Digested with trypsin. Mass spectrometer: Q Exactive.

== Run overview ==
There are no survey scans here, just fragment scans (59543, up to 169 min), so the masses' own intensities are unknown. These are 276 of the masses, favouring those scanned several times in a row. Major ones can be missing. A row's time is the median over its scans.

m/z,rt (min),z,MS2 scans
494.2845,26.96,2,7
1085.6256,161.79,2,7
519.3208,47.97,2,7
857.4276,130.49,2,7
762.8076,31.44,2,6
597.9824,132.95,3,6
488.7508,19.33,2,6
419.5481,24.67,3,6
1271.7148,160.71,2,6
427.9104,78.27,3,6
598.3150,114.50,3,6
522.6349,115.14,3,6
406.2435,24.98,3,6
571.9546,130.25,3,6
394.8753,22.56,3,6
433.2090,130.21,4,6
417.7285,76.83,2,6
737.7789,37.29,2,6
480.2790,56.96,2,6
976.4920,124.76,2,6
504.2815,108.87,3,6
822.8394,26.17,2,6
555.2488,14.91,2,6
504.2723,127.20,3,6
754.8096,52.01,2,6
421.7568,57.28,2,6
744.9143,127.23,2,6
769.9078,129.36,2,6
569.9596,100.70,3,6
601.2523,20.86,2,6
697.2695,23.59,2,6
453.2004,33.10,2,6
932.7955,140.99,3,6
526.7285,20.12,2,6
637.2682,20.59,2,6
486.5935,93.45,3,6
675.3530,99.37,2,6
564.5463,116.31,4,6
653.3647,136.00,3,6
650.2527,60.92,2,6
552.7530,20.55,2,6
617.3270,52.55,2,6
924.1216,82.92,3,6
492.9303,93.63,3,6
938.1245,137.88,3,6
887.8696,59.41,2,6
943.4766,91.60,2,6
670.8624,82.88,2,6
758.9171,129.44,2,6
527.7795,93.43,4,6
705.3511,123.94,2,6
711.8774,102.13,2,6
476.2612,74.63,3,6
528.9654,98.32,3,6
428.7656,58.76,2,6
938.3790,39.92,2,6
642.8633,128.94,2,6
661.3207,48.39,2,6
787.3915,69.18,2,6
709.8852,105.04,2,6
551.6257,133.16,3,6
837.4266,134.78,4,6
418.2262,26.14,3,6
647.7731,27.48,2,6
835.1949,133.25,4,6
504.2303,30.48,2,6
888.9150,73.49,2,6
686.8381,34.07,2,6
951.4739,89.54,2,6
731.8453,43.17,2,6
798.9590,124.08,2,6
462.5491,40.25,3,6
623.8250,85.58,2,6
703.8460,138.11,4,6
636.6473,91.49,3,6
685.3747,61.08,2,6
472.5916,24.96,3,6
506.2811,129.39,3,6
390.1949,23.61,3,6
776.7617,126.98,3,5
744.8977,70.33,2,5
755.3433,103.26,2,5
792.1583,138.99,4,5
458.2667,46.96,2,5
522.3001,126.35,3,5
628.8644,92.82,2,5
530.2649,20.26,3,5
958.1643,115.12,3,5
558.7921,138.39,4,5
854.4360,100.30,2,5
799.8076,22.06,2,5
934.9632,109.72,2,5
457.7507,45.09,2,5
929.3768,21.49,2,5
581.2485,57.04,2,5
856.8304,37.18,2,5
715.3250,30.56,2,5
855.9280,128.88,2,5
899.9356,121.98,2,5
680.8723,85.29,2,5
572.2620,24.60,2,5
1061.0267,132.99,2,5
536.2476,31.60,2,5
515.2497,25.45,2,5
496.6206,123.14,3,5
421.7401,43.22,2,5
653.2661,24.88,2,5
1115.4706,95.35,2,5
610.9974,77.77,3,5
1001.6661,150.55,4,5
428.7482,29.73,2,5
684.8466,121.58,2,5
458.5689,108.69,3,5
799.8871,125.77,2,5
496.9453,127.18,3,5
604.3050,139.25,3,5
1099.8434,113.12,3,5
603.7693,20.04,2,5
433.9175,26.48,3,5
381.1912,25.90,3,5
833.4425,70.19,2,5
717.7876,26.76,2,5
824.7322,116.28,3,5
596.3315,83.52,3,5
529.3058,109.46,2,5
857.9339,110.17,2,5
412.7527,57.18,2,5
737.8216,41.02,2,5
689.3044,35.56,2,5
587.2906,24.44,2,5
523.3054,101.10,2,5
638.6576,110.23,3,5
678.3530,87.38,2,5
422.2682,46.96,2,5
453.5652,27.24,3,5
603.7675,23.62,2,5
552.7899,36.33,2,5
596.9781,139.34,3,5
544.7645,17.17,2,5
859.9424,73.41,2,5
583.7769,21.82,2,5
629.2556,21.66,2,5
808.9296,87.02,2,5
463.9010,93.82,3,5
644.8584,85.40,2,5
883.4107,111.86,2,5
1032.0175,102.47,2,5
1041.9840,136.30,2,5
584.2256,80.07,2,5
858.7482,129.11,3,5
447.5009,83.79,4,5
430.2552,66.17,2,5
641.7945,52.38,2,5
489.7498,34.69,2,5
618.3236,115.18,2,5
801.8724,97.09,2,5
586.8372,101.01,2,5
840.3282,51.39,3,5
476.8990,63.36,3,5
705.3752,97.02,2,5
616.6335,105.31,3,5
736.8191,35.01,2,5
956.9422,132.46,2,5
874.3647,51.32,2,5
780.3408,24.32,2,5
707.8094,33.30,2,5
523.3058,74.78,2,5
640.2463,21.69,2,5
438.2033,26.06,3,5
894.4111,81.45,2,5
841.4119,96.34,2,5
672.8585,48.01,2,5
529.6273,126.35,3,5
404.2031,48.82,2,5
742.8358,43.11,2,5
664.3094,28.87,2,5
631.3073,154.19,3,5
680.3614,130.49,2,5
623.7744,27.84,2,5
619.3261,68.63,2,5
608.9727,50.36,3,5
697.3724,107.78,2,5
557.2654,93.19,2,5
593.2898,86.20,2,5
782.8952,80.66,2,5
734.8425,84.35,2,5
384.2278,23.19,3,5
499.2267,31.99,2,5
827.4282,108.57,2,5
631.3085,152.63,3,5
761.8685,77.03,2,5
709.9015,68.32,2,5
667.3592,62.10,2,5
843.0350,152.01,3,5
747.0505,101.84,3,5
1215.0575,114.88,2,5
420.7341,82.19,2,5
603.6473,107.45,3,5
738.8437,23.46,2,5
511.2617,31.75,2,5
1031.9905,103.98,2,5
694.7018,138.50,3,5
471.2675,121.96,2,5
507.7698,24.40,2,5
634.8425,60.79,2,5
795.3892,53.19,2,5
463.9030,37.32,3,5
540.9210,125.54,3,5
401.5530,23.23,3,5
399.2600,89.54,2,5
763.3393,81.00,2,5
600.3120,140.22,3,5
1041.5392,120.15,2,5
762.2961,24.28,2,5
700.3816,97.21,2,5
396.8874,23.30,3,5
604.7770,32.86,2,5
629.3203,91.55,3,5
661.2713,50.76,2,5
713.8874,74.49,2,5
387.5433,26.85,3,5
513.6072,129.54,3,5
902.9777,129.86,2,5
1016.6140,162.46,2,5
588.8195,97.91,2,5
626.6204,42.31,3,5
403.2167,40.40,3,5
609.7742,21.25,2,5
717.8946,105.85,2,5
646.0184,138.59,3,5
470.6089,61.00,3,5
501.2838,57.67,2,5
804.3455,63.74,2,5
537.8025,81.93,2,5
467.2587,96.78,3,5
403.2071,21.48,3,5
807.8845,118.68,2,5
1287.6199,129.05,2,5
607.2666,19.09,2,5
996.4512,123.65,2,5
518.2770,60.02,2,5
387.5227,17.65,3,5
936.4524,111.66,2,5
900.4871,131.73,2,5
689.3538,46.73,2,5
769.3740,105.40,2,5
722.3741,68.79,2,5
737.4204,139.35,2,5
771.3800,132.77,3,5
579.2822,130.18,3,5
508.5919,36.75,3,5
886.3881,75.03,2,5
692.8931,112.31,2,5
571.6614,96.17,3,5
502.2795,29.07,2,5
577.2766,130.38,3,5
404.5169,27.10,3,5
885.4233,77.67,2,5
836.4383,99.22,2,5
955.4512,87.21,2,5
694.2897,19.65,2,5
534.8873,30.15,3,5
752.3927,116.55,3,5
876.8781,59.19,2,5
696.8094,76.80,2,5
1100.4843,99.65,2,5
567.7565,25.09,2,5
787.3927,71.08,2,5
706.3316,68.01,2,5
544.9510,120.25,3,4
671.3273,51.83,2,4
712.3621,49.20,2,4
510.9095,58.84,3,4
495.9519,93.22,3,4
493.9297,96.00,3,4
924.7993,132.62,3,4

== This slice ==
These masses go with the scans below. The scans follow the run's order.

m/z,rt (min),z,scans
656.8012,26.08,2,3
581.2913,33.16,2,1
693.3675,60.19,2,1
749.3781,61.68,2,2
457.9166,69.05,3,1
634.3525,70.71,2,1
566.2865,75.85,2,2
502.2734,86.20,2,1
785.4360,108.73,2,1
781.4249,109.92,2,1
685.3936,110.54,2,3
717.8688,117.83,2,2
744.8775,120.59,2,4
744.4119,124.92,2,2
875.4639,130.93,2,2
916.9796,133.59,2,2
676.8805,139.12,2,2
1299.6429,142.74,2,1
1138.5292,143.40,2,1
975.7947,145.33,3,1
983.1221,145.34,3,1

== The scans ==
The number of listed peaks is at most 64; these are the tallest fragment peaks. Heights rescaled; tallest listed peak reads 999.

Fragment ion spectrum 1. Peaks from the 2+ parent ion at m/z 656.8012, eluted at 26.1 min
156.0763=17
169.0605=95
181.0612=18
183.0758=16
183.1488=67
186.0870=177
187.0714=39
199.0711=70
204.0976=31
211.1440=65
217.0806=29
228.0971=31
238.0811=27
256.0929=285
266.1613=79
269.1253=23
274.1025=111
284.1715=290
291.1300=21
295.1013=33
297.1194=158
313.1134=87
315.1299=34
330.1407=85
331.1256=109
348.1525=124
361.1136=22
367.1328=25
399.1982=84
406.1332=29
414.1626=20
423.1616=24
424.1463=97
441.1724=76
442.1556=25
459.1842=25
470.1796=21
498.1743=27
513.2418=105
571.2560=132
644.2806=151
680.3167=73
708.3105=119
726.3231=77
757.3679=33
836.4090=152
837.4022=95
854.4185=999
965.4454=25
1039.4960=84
Fragment ions: {"y2": 284.1715, "y3": 399.1982, "y4": 513.2418, "y5": 644.2806, "y6": 757.3679, "y7": 854.4185, "y9": 1039.4960, "b3": 274.1025, "b4": 331.1256, "b5": 459.1842, "y2-H2O": 266.1613, "y7-H2O": 836.4090, "y7-NH3": 837.4022, "y8-NH3": 965.4454, "b3-H2O": 256.0929, "b4-H2O": 313.1134, "b5-H2O": 441.1724, "b5-NH3": 442.1556, "internal-EG-H2O": 169.0605, "internal-PL-CO": 183.1488, "internal-GQ": 186.0870, "internal-EG": 187.0714, "internal-SE-H2O": 199.0711, "internal-PL": 211.1440, "internal-SE": 217.0806, "internal-EGQ-H2O": 297.1194, "internal-EGQ": 315.1299, "internal-NDH": 367.1328, "internal-MNDH": 498.1743, "internal-PLMND": 571.2560, "internal-PLMNDH": 708.3105}
Putative peptide: GSEGQPLMNDHK, 99%

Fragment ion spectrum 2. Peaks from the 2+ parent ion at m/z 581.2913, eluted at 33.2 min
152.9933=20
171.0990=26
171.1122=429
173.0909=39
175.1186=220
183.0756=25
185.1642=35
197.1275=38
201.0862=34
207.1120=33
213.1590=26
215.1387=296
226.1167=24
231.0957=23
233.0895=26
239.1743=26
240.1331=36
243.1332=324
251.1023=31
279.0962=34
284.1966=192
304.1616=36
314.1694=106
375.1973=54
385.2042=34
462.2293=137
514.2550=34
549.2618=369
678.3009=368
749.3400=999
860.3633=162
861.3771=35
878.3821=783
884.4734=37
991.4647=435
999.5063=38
Fragment ions: {"y1": 175.1186, "y2": 304.1616, "y3": 375.1973, "y4": 462.2293, "y5": 549.2618, "y6": 678.3009, "y7": 749.3400, "y8": 878.3821, "y9": 991.4647, "b2": 171.1122, "b3": 284.1966, "y8-H2O": 860.3633, "internal-EA-CO": 173.0909, "internal-EA-H2O": 183.0756, "internal-VI-CO": 185.1642, "internal-EA": 201.0862, "internal-VI": 213.1590, "internal-IE-CO": 215.1387, "internal-IE": 243.1332, "internal-IEA": 314.1694}
Putative peptide: AVIEAESSAER, 99%

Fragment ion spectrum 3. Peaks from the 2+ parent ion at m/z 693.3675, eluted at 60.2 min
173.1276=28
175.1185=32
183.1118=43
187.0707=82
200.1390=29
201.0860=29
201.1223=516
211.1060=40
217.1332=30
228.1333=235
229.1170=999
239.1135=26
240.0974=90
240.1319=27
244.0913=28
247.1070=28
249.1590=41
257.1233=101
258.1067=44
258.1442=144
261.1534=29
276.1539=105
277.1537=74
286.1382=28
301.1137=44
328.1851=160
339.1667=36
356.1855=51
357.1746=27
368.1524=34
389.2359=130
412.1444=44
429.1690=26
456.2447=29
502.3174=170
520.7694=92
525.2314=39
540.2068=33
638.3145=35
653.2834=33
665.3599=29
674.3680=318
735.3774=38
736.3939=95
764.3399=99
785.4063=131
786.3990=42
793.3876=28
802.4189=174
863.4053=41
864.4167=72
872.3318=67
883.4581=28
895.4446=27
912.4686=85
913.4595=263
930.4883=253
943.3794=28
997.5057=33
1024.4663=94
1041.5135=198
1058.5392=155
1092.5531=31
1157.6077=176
Fragment ions: {"y2": 276.1539, "y3": 389.2359, "y4": 502.3174, "y6": 674.3680, "y7": 802.4189, "y8": 930.4883, "y9": 1058.5392, "y10": 1157.6077, "b2": 229.1170, "b3": 328.1851, "b4": 456.2447, "b9": 997.5057, "y2-H2O": 258.1442, "y7-NH3": 785.4063, "y8-H2O": 912.4686, "y8-NH3": 913.4595, "y9-NH3": 1041.5135, "y9-H2O^2+": 520.7694, "b2-H2O": 211.1060, "b10-H2O": 1092.5531, "a2": 201.1223, "internal-VQ-CO": 200.1390, "internal-VQ": 228.1333, "internal-QQ": 257.1233, "internal-GDL": 286.1382, "internal-QGD": 301.1137, "internal-EVQ-H2O": 339.1667, "internal-EVQ": 357.1746, "internal-QQGD": 429.1690}
Putative peptide: VEVQQQGDLLEK, 99%

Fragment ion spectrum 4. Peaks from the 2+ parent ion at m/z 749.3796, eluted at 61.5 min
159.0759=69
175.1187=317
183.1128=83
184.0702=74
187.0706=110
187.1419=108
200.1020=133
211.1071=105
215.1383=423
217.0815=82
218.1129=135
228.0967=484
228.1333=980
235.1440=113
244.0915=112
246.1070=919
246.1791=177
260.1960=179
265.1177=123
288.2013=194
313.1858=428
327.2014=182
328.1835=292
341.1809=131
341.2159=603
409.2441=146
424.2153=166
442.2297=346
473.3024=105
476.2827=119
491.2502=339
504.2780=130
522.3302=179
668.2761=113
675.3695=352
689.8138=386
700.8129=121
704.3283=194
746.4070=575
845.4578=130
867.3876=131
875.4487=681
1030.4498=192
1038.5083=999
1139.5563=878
Fragment ions: {"y2": 246.1791, "y4": 473.3024, "y6": 675.3695, "y7": 746.4070, "y8": 875.4487, "y9": 1038.5083, "y10": 1139.5563, "b3": 246.1070, "b3-H2O": 228.0967, "b4-H2O": 341.1809, "b5-H2O": 442.2297, "a3": 218.1129, "internal-GT": 159.0759, "internal-TL-CO": 187.1419, "internal-TL": 215.1383, "internal-QV": 228.1333, "internal-DQ": 244.0915, "internal-TY": 265.1177, "internal-QVV": 327.2014}
Putative peptide: SGTLTYEASDQVVK, 90%

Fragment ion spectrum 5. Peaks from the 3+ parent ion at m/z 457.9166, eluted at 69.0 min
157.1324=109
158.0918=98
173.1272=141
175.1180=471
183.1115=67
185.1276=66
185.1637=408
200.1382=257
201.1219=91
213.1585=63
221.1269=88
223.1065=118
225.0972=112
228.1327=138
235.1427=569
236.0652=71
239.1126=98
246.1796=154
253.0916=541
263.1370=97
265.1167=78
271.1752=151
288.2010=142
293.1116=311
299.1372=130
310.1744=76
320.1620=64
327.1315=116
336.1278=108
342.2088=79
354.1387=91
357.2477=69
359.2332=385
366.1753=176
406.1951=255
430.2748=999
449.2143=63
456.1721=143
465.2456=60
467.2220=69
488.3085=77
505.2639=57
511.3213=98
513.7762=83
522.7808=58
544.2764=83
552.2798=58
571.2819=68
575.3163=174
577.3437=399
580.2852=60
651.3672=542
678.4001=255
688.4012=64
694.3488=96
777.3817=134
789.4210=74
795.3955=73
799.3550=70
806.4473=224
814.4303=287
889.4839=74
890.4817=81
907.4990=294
Fragment ions: -
Putative peptide: no confident match

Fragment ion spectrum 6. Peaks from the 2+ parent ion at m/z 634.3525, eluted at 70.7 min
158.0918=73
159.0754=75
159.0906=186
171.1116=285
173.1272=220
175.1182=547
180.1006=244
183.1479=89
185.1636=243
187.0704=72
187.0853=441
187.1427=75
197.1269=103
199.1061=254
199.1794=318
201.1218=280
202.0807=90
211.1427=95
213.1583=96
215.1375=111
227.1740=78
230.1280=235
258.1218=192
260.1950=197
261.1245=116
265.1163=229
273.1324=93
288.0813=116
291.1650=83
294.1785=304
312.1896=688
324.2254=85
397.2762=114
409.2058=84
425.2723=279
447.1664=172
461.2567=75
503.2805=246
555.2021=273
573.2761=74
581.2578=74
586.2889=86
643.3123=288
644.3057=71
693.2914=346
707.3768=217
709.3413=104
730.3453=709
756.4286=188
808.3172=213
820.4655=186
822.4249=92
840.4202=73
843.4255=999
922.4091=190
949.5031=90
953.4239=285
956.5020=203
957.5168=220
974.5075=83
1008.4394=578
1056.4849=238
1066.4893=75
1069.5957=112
Fragment ions: {"y1": 175.1182, "y5": 586.2889, "y6": 643.3123, "y7": 730.3453, "y8": 843.4255, "y9": 956.5020, "y10": 1069.5957, "b2": 199.1061, "b3": 312.1896, "b4": 425.2723, "y1-NH3": 158.0918, "b3-H2O": 294.1785, "a2": 171.1116, "a4": 397.2762, "internal-PLI": 324.2254}
Putative peptide: TPLIISGPAQDR, 99%

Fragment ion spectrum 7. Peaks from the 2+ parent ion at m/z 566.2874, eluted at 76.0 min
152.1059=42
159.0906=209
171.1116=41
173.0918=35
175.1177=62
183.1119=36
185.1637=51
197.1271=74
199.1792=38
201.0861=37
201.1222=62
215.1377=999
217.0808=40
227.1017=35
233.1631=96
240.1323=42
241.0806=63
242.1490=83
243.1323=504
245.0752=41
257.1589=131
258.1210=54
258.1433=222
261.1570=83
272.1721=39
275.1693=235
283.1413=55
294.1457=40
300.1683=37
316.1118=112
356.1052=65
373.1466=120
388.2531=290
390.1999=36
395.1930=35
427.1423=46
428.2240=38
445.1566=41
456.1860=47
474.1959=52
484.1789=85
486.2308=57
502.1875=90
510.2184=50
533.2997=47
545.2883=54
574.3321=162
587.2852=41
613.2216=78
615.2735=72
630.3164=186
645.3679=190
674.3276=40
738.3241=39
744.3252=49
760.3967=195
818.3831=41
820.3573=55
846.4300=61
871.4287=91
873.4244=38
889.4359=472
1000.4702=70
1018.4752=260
Fragment ions: -
Putative peptide: unidentified

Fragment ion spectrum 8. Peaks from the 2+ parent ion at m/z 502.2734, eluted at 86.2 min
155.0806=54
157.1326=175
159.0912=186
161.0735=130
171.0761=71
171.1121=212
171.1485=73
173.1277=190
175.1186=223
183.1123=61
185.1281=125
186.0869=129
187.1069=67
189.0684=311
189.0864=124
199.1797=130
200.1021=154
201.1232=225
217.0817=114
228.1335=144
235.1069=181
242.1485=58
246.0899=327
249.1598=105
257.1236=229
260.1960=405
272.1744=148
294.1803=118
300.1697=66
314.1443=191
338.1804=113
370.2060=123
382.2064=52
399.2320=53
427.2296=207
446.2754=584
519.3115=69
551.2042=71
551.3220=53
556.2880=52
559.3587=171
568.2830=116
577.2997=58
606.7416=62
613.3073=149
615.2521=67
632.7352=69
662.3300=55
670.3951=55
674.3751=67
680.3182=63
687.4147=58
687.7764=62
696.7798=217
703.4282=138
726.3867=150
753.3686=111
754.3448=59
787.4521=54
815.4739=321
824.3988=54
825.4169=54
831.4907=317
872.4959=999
Fragment ions: {"y2": 260.1960, "y3": 446.2754, "y4": 559.3587, "y5": 687.4147, "y7": 815.4739, "y8": 872.4959, "b2": 189.0684, "b3": 246.0899, "y5-NH3": 670.3951, "a2": 161.0735, "internal-GGA": 186.0869, "internal-GAQ": 257.1236, "internal-GGAQ": 314.1443, "internal-GAQI": 370.2060, "immonium W": 159.0912}
Putative peptide: MGGAQIWLK, 99%

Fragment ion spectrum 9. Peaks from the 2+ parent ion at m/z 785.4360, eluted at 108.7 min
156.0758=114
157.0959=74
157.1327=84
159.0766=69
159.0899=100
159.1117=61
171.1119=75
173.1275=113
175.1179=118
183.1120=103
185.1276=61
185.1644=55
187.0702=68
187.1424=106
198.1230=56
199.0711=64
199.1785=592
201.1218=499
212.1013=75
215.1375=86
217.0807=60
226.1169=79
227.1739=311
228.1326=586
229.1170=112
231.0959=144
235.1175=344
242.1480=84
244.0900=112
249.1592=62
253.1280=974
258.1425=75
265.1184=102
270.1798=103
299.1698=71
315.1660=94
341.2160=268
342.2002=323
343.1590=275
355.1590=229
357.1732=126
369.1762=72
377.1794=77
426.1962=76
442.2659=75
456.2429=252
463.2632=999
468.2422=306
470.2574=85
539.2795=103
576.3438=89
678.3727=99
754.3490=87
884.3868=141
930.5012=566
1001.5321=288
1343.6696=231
Fragment ions: {"y1": 156.0758, "y2": 253.1280, "y4": 463.2632, "y5": 576.3438, "y8": 930.5012, "y9": 1001.5321, "b2": 227.1739, "b3": 342.2002, "b5": 470.2574, "y2-H2O": 235.1175, "a2": 199.1785, "a5": 442.2659, "internal-GV": 157.0959, "internal-DA-CO": 159.0766, "internal-VA": 171.1119, "internal-DA": 187.0702, "internal-PQ-CO": 198.1230, "internal-LD-CO": 201.1218, "internal-PQ": 226.1169, "internal-AGV": 228.1326, "internal-LD": 229.1170, "internal-DAG": 244.0900, "internal-AGVA": 299.1698, "internal-DAGV": 343.1590, "internal-PQE": 355.1590, "internal-LDAG": 357.1732, "internal-APQE": 426.1962, "internal-PQEI": 468.2422, "internal-PQEIPL": 678.3727}
Putative peptide: LLDAGVAPQEIPLPH, 99%

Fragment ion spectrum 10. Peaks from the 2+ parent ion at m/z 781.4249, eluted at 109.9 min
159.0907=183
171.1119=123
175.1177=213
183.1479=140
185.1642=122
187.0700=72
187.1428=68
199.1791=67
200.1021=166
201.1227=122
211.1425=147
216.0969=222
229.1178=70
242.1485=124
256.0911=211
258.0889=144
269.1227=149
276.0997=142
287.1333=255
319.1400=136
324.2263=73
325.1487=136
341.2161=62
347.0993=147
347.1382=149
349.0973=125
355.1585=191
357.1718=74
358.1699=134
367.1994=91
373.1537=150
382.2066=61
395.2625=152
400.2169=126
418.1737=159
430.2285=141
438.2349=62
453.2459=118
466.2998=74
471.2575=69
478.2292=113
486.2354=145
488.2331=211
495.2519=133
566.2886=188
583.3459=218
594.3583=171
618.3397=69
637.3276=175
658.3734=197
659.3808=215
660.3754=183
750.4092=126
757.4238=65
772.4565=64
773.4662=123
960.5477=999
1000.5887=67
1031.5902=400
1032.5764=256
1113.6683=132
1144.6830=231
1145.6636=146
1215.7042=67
Fragment ions: {"y3": 367.1994, "y4": 495.2519, "y5": 566.2886, "y6": 637.3276, "y7": 750.4092, "y9": 960.5477, "y10": 1031.5902, "y11": 1144.6830, "y12": 1215.7042, "b3": 276.0997, "b4": 347.1382, "b5": 418.1737, "y4-NH3": 478.2292, "b3-H2O": 258.0889, "a4": 319.1400, "internal-GAA": 200.1021, "internal-SGA": 216.0969, "internal-SGAA": 287.1333, "internal-PIL": 324.2263, "internal-LAPI": 395.2625, "internal-PILAA": 466.2998, "internal-PILAAQ": 594.3583}
Putative peptide: MSGAALAPILAAQYGK, 99%

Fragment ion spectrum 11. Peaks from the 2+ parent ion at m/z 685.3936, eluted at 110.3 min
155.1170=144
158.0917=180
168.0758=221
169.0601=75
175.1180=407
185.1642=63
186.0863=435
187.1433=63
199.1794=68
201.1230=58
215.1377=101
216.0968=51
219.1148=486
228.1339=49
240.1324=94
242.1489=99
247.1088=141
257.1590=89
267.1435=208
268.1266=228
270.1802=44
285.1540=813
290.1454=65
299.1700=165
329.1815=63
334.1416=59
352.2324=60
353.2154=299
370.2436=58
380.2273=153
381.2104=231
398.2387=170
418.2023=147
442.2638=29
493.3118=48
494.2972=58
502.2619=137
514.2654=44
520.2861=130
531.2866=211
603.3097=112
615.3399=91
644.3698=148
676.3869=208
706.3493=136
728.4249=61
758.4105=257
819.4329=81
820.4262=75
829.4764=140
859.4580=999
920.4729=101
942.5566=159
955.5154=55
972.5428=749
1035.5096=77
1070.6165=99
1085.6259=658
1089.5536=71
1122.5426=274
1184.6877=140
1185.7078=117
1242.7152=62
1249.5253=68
Fragment ions: {"y1": 175.1180, "y2": 290.1454, "y3": 418.2023, "y4": 531.2866, "y5": 644.3698, "y6": 758.4105, "y7": 859.4580, "y8": 972.5428, "y9": 1085.6259, "y10": 1184.6877, "b2": 186.0863, "b3": 285.1540, "b4": 398.2387, "y8-NH3": 955.5154, "b2-H2O": 168.0758, "b2-NH3": 169.0601, "b3-H2O": 267.1435, "b3-NH3": 268.1266, "b4-H2O": 380.2273, "b4-NH3": 381.2104, "b5-H2O": 493.3118, "b5-NH3": 494.2972, "a2": 158.0917, "a3": 257.1590, "a4": 370.2436, "precursor-H2O^2+": 676.3869, "internal-IT-CO": 187.1433, "internal-IT": 215.1377, "internal-TN": 216.0968, "internal-NI": 228.1339, "internal-LQ": 242.1489, "internal-GVI": 270.1802, "internal-ITN": 329.1815, "internal-IITN": 442.2638}
Putative peptide: QGVIITNILQDR, 99%

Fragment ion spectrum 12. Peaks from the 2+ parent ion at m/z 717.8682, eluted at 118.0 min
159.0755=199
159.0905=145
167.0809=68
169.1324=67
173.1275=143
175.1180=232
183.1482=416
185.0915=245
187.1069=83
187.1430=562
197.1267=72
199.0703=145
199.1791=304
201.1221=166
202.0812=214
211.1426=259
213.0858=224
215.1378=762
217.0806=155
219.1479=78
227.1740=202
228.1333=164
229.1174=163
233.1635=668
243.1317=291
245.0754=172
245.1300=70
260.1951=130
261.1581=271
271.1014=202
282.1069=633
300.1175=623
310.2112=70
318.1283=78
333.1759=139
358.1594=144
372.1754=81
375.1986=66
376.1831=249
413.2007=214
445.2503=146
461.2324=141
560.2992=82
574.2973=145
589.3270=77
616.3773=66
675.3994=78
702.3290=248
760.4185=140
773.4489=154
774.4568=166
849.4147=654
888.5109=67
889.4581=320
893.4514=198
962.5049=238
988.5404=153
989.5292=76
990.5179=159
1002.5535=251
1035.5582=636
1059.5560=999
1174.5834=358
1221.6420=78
Fragment ions: {"y1": 175.1180, "y5": 589.3270, "y7": 773.4489, "y11": 1221.6420, "b2": 213.0858, "b3": 300.1175, "b3-H2O": 282.1069, "a2": 185.0915, "y7 13C": 774.4568}
Putative peptide: DPSVDFAILETAR isolated at M+1, 99%

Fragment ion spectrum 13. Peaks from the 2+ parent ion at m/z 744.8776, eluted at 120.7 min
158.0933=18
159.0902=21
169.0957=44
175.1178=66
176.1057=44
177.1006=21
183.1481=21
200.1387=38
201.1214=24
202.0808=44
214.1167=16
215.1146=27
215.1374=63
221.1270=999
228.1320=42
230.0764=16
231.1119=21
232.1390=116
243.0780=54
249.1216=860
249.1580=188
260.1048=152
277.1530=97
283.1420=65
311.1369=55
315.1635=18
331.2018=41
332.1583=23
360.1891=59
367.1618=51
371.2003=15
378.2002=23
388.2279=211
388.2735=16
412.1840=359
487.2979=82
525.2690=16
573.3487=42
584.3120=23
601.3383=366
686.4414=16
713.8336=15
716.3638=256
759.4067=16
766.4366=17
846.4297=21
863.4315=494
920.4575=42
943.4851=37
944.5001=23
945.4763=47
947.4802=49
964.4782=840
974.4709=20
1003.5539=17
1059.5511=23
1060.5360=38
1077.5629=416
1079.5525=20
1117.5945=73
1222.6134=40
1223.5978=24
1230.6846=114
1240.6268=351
Fragment ions: {"y1": 175.1178, "y2": 232.1390, "y4": 388.2279, "y5": 487.2979, "y6": 601.3383, "y7": 716.3638, "y8": 863.4315, "y9": 964.4782, "y10": 1077.5629, "y11": 1240.6268, "b2": 249.1216, "b3": 412.1840, "b4": 525.2690, "y1-NH3": 158.0933, "y2-NH3": 215.1146, "y4-NH3": 371.2003, "y6-NH3": 584.3120, "y10-H2O": 1059.5511, "y10-NH3": 1060.5360, "y11-H2O": 1222.6134, "y11-NH3": 1223.5978, "b2-H2O": 231.1119, "a2": 221.1270, "internal-DN-CO": 202.0808, "internal-NV": 214.1167, "internal-LT": 215.1374, "internal-DN": 230.0764, "internal-YL-CO": 249.1580, "internal-YL": 277.1530, "internal-FY-CO": 283.1420, "internal-FY": 311.1369, "internal-YLT-H2O": 360.1891, "internal-YLT": 378.2002}
Putative peptide: TFYLTFDNVGVGR, 99%

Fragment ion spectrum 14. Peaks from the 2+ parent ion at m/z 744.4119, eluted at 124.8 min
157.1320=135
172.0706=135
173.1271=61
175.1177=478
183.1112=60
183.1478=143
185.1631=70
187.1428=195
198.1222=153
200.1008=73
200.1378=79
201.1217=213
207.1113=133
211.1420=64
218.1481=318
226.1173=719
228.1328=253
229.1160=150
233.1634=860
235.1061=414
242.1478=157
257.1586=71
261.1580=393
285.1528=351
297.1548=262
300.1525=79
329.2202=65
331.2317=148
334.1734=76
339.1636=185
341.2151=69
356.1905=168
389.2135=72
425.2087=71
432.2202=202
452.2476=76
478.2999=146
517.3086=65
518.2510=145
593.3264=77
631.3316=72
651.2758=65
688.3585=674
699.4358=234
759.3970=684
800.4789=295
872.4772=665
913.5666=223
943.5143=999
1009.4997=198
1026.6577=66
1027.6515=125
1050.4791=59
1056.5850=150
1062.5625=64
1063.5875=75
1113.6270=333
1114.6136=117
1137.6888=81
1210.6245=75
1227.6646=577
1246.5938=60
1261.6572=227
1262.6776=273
Fragment ions: {"y1": 175.1177, "y3": 389.2135, "y4": 518.2510, "y5": 631.3316, "y6": 688.3585, "y7": 759.3970, "y8": 872.4772, "y9": 943.5143, "y10": 1056.5850, "y11": 1113.6270, "y12": 1227.6646, "b2": 261.1580, "b4": 432.2202, "y12-NH3": 1210.6245, "a2": 233.1634, "internal-NG": 172.0706, "internal-IN-CO": 200.1378, "internal-EV-CO": 201.1217, "internal-IN": 228.1328, "internal-EV": 229.1160, "internal-GLA": 242.1478, "internal-ING": 285.1528, "internal-GIE": 300.1525, "internal-NGLA": 356.1905}
Putative peptide: FINGLALAGIEVDR, 99%

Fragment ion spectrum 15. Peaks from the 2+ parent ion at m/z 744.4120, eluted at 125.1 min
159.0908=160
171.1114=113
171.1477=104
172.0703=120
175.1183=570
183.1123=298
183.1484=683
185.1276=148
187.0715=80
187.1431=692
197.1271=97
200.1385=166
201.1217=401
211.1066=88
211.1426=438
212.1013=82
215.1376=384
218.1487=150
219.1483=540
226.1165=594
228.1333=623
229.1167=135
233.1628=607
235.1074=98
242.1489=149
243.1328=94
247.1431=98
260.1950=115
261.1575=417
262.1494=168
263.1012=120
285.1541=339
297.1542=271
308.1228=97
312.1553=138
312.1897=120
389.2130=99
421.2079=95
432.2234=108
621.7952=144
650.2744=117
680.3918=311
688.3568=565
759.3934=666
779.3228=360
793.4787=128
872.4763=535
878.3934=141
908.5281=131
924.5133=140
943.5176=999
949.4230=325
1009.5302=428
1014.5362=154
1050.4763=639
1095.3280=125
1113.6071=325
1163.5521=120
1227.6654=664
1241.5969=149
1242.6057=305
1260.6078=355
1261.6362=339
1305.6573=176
The same precursor as scan 14 and at about the same time. Recurring here: scan 14's y1, y3, y6, y7, y8, y9, y11 and y12.
Fragment ions: {"y1": 175.1183, "y3": 389.2130, "y6": 688.3568, "y7": 759.3934, "y8": 872.4763, "y9": 943.5176, "y11": 1113.6071, "y12": 1227.6654, "b2": 261.1575, "b4": 432.2234, "a2": 233.1628, "internal-GLA": 242.1489, "internal-ING": 285.1541}
Putative peptide: FINGLALAGIEVDR, 99%

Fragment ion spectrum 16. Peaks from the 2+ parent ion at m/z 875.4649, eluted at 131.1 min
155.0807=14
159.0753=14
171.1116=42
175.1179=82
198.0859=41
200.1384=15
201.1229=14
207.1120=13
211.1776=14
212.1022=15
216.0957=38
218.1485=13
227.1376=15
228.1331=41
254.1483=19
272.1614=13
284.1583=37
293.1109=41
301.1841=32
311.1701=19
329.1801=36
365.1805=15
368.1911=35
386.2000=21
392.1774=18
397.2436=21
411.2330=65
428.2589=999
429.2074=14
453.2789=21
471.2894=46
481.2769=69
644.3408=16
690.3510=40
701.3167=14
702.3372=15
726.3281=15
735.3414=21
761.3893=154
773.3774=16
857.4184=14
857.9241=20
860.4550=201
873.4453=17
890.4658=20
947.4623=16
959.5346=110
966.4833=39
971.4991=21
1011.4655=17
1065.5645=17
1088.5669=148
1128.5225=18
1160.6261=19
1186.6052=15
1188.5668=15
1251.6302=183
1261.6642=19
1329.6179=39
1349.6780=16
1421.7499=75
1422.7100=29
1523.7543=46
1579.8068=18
Fragment ions: {"y1": 175.1179, "y4": 428.2589, "y6": 690.3510, "y7": 761.3893, "y8": 860.4550, "y10": 1088.5669, "y11": 1251.6302, "y15": 1579.8068, "b2": 171.1116, "b3": 228.1331, "b4": 329.1801, "b5": 386.2000, "y4-NH3": 411.2330, "b4-H2O": 311.1701, "b5-H2O": 368.1911, "b6-H2O": 481.2769, "b7-H2O": 644.3408, "b8-H2O": 773.3774, "a3": 200.1384, "a4": 301.1841, "internal-PG": 155.0807, "internal-GT": 159.0753, "internal-GTG-H2O": 198.0859, "internal-GTG": 216.0957, "internal-PGV": 254.1483, "internal-IGT": 272.1614, "internal-YE": 293.1109, "internal-YEV": 392.1774}
Putative peptide: GIGTGLYEVVAFDPGVR, 99%

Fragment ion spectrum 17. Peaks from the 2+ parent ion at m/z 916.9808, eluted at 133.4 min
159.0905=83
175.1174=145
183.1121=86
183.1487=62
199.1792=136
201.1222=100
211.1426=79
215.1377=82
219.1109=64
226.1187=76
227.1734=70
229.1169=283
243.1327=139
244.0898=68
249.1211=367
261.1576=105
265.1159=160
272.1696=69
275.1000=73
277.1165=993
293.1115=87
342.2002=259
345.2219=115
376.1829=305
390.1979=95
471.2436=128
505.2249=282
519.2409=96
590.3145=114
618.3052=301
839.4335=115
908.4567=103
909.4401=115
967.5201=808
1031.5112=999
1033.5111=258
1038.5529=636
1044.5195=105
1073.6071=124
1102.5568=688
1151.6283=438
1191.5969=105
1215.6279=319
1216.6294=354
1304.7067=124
Fragment ions: {"y1": 175.1174, "y3": 345.2219, "y9": 1031.5112, "y10": 1102.5568, "y11": 1215.6279, "b2": 277.1165, "b3": 376.1829, "b4": 505.2249, "b5": 618.3052, "y10-CH4SO": 1038.5529, "y11-CH4SO": 1151.6283, "a2": 249.1211, "a5": 590.3145, "precursor-NH3^2+": 908.4567, "internal-PI-CO": 183.1487, "internal-LI-CO": 199.1792, "internal-EV-CO": 201.1222, "internal-PI": 211.1426, "internal-EL-CO": 215.1377, "internal-LI": 227.1734, "internal-EV": 229.1169, "internal-EL": 243.1327, "internal-VEL": 342.2002, "internal-EVEL": 471.2436, "y11 13C": 1216.6294}
Putative peptide: FEVELIAPIAM[Oxidation]EEGLR, 99%

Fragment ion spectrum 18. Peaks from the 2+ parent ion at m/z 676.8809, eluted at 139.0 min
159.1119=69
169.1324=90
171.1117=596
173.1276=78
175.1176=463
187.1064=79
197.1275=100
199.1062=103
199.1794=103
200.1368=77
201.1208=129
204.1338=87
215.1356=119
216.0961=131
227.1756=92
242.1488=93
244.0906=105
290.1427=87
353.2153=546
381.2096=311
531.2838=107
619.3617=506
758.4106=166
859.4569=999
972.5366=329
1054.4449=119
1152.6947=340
Against scan 11, the neutral mass is about 17.03 Da lighter. Shared peaks include scan 11's y1, y2, y4, y6, y7 and y8. Moved by the same mass: scan 11's b4 to 381.2096.
Fragment ions: {"y1": 175.1176, "y2": 290.1427, "y4": 531.2838, "y6": 758.4106, "y7": 859.4569, "y8": 972.5366, "b4": 381.2096, "a4": 353.2153, "internal-IT-H2O": 197.1275, "internal-II-CO": 199.1794, "internal-IT": 215.1356, "internal-TN": 216.0961, "internal-II": 227.1756, "internal-LQ": 242.1488, "internal-QD": 244.0906}
Putative peptide: [Gln->pyro-Glu]-QGVIITNILQDR, 99%

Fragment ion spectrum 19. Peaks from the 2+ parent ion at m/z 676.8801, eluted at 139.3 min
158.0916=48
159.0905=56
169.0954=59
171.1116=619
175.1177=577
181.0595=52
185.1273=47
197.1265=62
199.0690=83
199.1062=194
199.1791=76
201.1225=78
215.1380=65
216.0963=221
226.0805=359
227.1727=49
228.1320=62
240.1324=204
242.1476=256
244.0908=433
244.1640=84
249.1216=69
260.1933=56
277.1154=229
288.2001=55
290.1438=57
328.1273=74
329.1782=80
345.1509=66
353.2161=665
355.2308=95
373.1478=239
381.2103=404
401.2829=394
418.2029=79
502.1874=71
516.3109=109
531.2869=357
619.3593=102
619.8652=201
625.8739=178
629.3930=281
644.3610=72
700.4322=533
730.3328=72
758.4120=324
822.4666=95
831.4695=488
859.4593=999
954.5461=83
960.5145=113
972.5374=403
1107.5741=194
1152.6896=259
The same precursor as scan 18 and at about the same time. Shared peaks include scan 18's b4, y1, y2, y4, y6, y7 and y8.
Fragment ions: {"y1": 175.1177, "y2": 290.1438, "y3": 418.2029, "y4": 531.2869, "y5": 644.3610, "y6": 758.4120, "y7": 859.4593, "y8": 972.5374, "b4": 381.2103, "b8": 822.4666, "y1-NH3": 158.0916, "a3": 240.1324, "a4": 353.2161, "internal-ITN": 329.1782, "internal-ILQ": 355.2308}
Putative peptide: [Gln->pyro-Glu]-QGVIITNILQDR, 99%

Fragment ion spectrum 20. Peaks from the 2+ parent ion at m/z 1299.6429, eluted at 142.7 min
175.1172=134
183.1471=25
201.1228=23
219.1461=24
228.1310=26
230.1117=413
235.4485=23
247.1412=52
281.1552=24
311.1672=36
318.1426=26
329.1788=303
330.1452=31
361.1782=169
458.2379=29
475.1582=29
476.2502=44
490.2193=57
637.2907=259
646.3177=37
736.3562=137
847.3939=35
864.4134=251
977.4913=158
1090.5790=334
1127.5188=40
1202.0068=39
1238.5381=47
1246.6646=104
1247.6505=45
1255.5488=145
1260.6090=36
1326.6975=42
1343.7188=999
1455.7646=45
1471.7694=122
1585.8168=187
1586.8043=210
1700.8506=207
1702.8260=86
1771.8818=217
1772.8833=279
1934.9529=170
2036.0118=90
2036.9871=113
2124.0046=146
Fragment ions: {"y1": 175.1172, "y3": 361.1782, "y4": 490.2193, "y5": 637.2907, "y6": 736.3562, "y7": 864.4134, "y8": 977.4913, "y9": 1090.5790, "y11": 1246.6646, "y12": 1343.7188, "y13": 1471.7694, "y14": 1585.8168, "y15": 1700.8506, "y16": 1771.8818, "y17": 1934.9529, "y18": 2036.0118, "b2": 230.1117, "b3": 329.1788, "b4": 476.2502, "b11": 1255.5488, "y7-NH3": 847.3939, "y12-NH3": 1326.6975, "b3-H2O": 311.1672, "b4-H2O": 458.2379, "b6-H2O": 646.3177, "b11-NH3": 1238.5381, "internal-VF-CO": 219.1461, "internal-QV": 228.1310, "internal-VF": 247.1412, "y16 13C": 1772.8833}
Putative peptide: TQVFSTYADNQPGVLIQVFEGER, 99%

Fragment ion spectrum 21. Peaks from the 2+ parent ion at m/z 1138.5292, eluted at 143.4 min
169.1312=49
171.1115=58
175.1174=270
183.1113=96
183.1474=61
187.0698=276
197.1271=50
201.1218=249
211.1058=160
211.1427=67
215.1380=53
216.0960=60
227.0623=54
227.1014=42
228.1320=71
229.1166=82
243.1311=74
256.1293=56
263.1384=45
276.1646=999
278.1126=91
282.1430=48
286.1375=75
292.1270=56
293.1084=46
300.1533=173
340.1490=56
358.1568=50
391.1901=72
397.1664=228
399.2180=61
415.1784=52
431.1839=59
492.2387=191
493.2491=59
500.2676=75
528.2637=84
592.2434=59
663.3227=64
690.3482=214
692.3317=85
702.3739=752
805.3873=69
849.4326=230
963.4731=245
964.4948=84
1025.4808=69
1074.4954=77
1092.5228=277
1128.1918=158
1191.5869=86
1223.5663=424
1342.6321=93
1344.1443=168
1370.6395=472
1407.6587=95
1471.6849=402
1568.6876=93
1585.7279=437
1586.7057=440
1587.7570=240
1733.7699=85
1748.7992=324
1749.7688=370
Fragment ions: {"y1": 175.1174, "y2": 276.1646, "y3": 391.1901, "y4": 492.2387, "y6": 702.3739, "y7": 849.4326, "y8": 963.4731, "y9": 1092.5228, "y10": 1223.5663, "y11": 1370.6395, "y12": 1471.6849, "y13": 1585.7279, "y14": 1748.7992, "b2": 229.1166, "b3": 358.1568, "b4": 415.1784, "b5": 528.2637, "y13-NH3": 1568.6876, "b2-H2O": 211.1058, "b3-H2O": 340.1490, "b4-H2O": 397.1664, "a2": 201.1218, "a5": 500.2676, "internal-GL": 171.1115, "internal-PI-CO": 183.1474, "internal-EG": 187.0698, "internal-IT-H2O": 197.1271, "internal-PI": 211.1427, "internal-IT": 215.1380, "internal-NT": 216.0960, "internal-YN": 278.1126, "internal-EGL-H2O": 282.1430, "internal-VEG": 286.1375, "internal-EGL": 300.1533, "internal-VEGL": 399.2180}
Putative peptide: EVEGLYNTFMENFPITDTR, 99%

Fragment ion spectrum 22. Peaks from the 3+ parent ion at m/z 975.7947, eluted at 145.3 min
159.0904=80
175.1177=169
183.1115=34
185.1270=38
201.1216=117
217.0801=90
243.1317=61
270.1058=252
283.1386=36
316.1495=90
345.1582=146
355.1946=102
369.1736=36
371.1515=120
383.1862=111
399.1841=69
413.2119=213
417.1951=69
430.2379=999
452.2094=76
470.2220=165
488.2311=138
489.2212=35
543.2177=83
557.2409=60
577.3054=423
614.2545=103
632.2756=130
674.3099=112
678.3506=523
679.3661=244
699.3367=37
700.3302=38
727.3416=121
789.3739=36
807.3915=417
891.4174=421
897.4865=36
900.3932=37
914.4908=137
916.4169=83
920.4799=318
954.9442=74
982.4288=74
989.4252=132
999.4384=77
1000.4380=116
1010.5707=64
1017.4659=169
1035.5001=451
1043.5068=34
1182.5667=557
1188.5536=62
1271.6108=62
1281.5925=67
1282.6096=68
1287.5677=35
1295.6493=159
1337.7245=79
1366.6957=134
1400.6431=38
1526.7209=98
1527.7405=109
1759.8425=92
Fragment ions: {"y1": 175.1177, "y4": 430.2379, "y5": 577.3054, "y6": 678.3506, "y7": 807.3915, "y8": 920.4799, "y9": 1035.5001, "y10": 1182.5667, "y11": 1295.6493, "y12": 1366.6957, "y13": 1526.7209, "y17^2+": 954.9442, "b2": 217.0801, "b3": 316.1495, "b4": 417.1951, "b5": 488.2311, "b6": 674.3099, "b9": 916.4169, "b10": 1017.4659, "y4-NH3": 413.2119, "y7-H2O": 789.3739, "b4-H2O": 399.1841, "b5-H2O": 470.2220, "b10-H2O": 999.4384, "b10-NH3": 1000.4380, "internal-VT-H2O": 183.1115, "internal-AL": 185.1270, "internal-VT": 201.1216, "internal-LE": 243.1317, "internal-PGD": 270.1058, "internal-IC[Carbamidomethyl]A": 345.1582, "internal-TPGD": 371.1515, "internal-PGDIC[Carbamidomethyl]": 543.2177, "internal-PGDIC[Carbamidomethyl]A": 614.2545, "immonium W": 159.0904}
Putative peptide: TDVTAWNGATPGDIC[Carbamidomethyl]ALFDLETFPGTR, 99%

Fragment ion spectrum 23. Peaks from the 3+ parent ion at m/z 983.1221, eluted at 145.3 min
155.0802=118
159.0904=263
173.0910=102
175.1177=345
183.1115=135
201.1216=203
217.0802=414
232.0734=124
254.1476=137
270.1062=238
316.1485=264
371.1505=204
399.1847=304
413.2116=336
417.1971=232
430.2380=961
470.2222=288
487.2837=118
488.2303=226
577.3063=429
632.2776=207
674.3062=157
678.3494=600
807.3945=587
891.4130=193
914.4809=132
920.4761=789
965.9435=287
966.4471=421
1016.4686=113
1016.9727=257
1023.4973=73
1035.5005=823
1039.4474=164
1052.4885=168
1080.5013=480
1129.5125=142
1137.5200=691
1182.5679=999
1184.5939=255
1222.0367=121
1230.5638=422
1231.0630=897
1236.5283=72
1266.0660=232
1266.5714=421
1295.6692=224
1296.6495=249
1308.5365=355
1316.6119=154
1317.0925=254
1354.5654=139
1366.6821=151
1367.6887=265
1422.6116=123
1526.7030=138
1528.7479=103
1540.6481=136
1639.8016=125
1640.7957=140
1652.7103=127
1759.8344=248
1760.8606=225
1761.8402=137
Compared with scan 22, this peptide measures about 21.98 Da heavier. Shared peaks include scan 22's y6, y7, y8, y9, y10, y11, y12 and y13. Shifted by that mass, divided by the ion's charge: scan 22's y17^2+ to 965.9435.
Fragment ions: {"y1": 175.1177, "y4": 430.2380, "y5": 577.3063, "y6": 678.3494, "y7": 807.3945, "y8": 920.4761, "y9": 1035.5005, "y10": 1182.5679, "y11": 1295.6692, "y12": 1366.6821, "y13": 1526.7030, "y14": 1639.8016, "y17^2+": 965.9435, "y18^2+": 1016.4686, "y20^2+": 1080.5013, "y21^2+": 1137.5200, "y22^2+": 1230.5638, "y23^2+": 1266.0660, "y24^2+": 1316.6119, "b2": 217.0802, "b3": 316.1485, "b4": 417.1971, "b5": 488.2303, "b6": 674.3062, "b13": 1308.5365, "y4-NH3": 413.2116, "y22-NH3^2+": 1222.0367, "b4-H2O": 399.1847, "b5-H2O": 470.2222, "internal-PG": 155.0802, "internal-TA": 173.0910, "internal-VT-H2O": 183.1115, "internal-VT": 201.1216, "internal-C[Carbamidomethyl]A": 232.0734, "immonium W": 159.0904, "y17^2+ 13C": 966.4471, "y18^2+ 13C": 1016.9727, "y22^2+ 13C": 1231.0630, "y23^2+ 13C": 1266.5714, "y14 13C": 1640.7957}
Putative peptide: TDVTAWNGATPGDIC[Carbamidomethyl]ALFDLETFPGTR, carrying a sodium ion in place of a proton (+21.982 Da) at an undetermined site, 90%

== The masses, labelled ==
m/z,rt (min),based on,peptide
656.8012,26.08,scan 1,GSEGQPLMNDHK
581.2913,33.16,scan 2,AVIEAESSAER
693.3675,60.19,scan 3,VEVQQQGDLLEK
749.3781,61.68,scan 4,SGTLTYEASDQVVK
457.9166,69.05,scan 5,unknown
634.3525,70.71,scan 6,TPLIISGPAQDR
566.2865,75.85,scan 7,unknown
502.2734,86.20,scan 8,MGGAQIWLK
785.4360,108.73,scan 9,LLDAGVAPQEIPLPH
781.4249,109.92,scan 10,MSGAALAPILAAQYGK
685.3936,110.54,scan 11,QGVIITNILQDR
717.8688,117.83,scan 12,DPSVDFAILETAR isolated at M+1
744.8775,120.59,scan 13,TFYLTFDNVGVGR
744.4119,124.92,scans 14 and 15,FINGLALAGIEVDR
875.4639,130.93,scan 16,GIGTGLYEVVAFDPGVR
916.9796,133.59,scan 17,FEVELIAPIAM[Oxidation]EEGLR
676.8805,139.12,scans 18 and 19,[Gln->pyro-Glu]-QGVIITNILQDR
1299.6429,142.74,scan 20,TQVFSTYADNQPGVLIQVFEGER
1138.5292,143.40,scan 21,EVEGLYNTFMENFPITDTR
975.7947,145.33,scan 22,TDVTAWNGATPGDIC[Carbamidomethyl]ALFDLETFPGTR
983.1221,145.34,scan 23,TDVTAWNGATPGDIC[Carbamidomethyl]ALFDLETFPGTR + a sodium ion in place of a proton (+21.982 Da) (site open)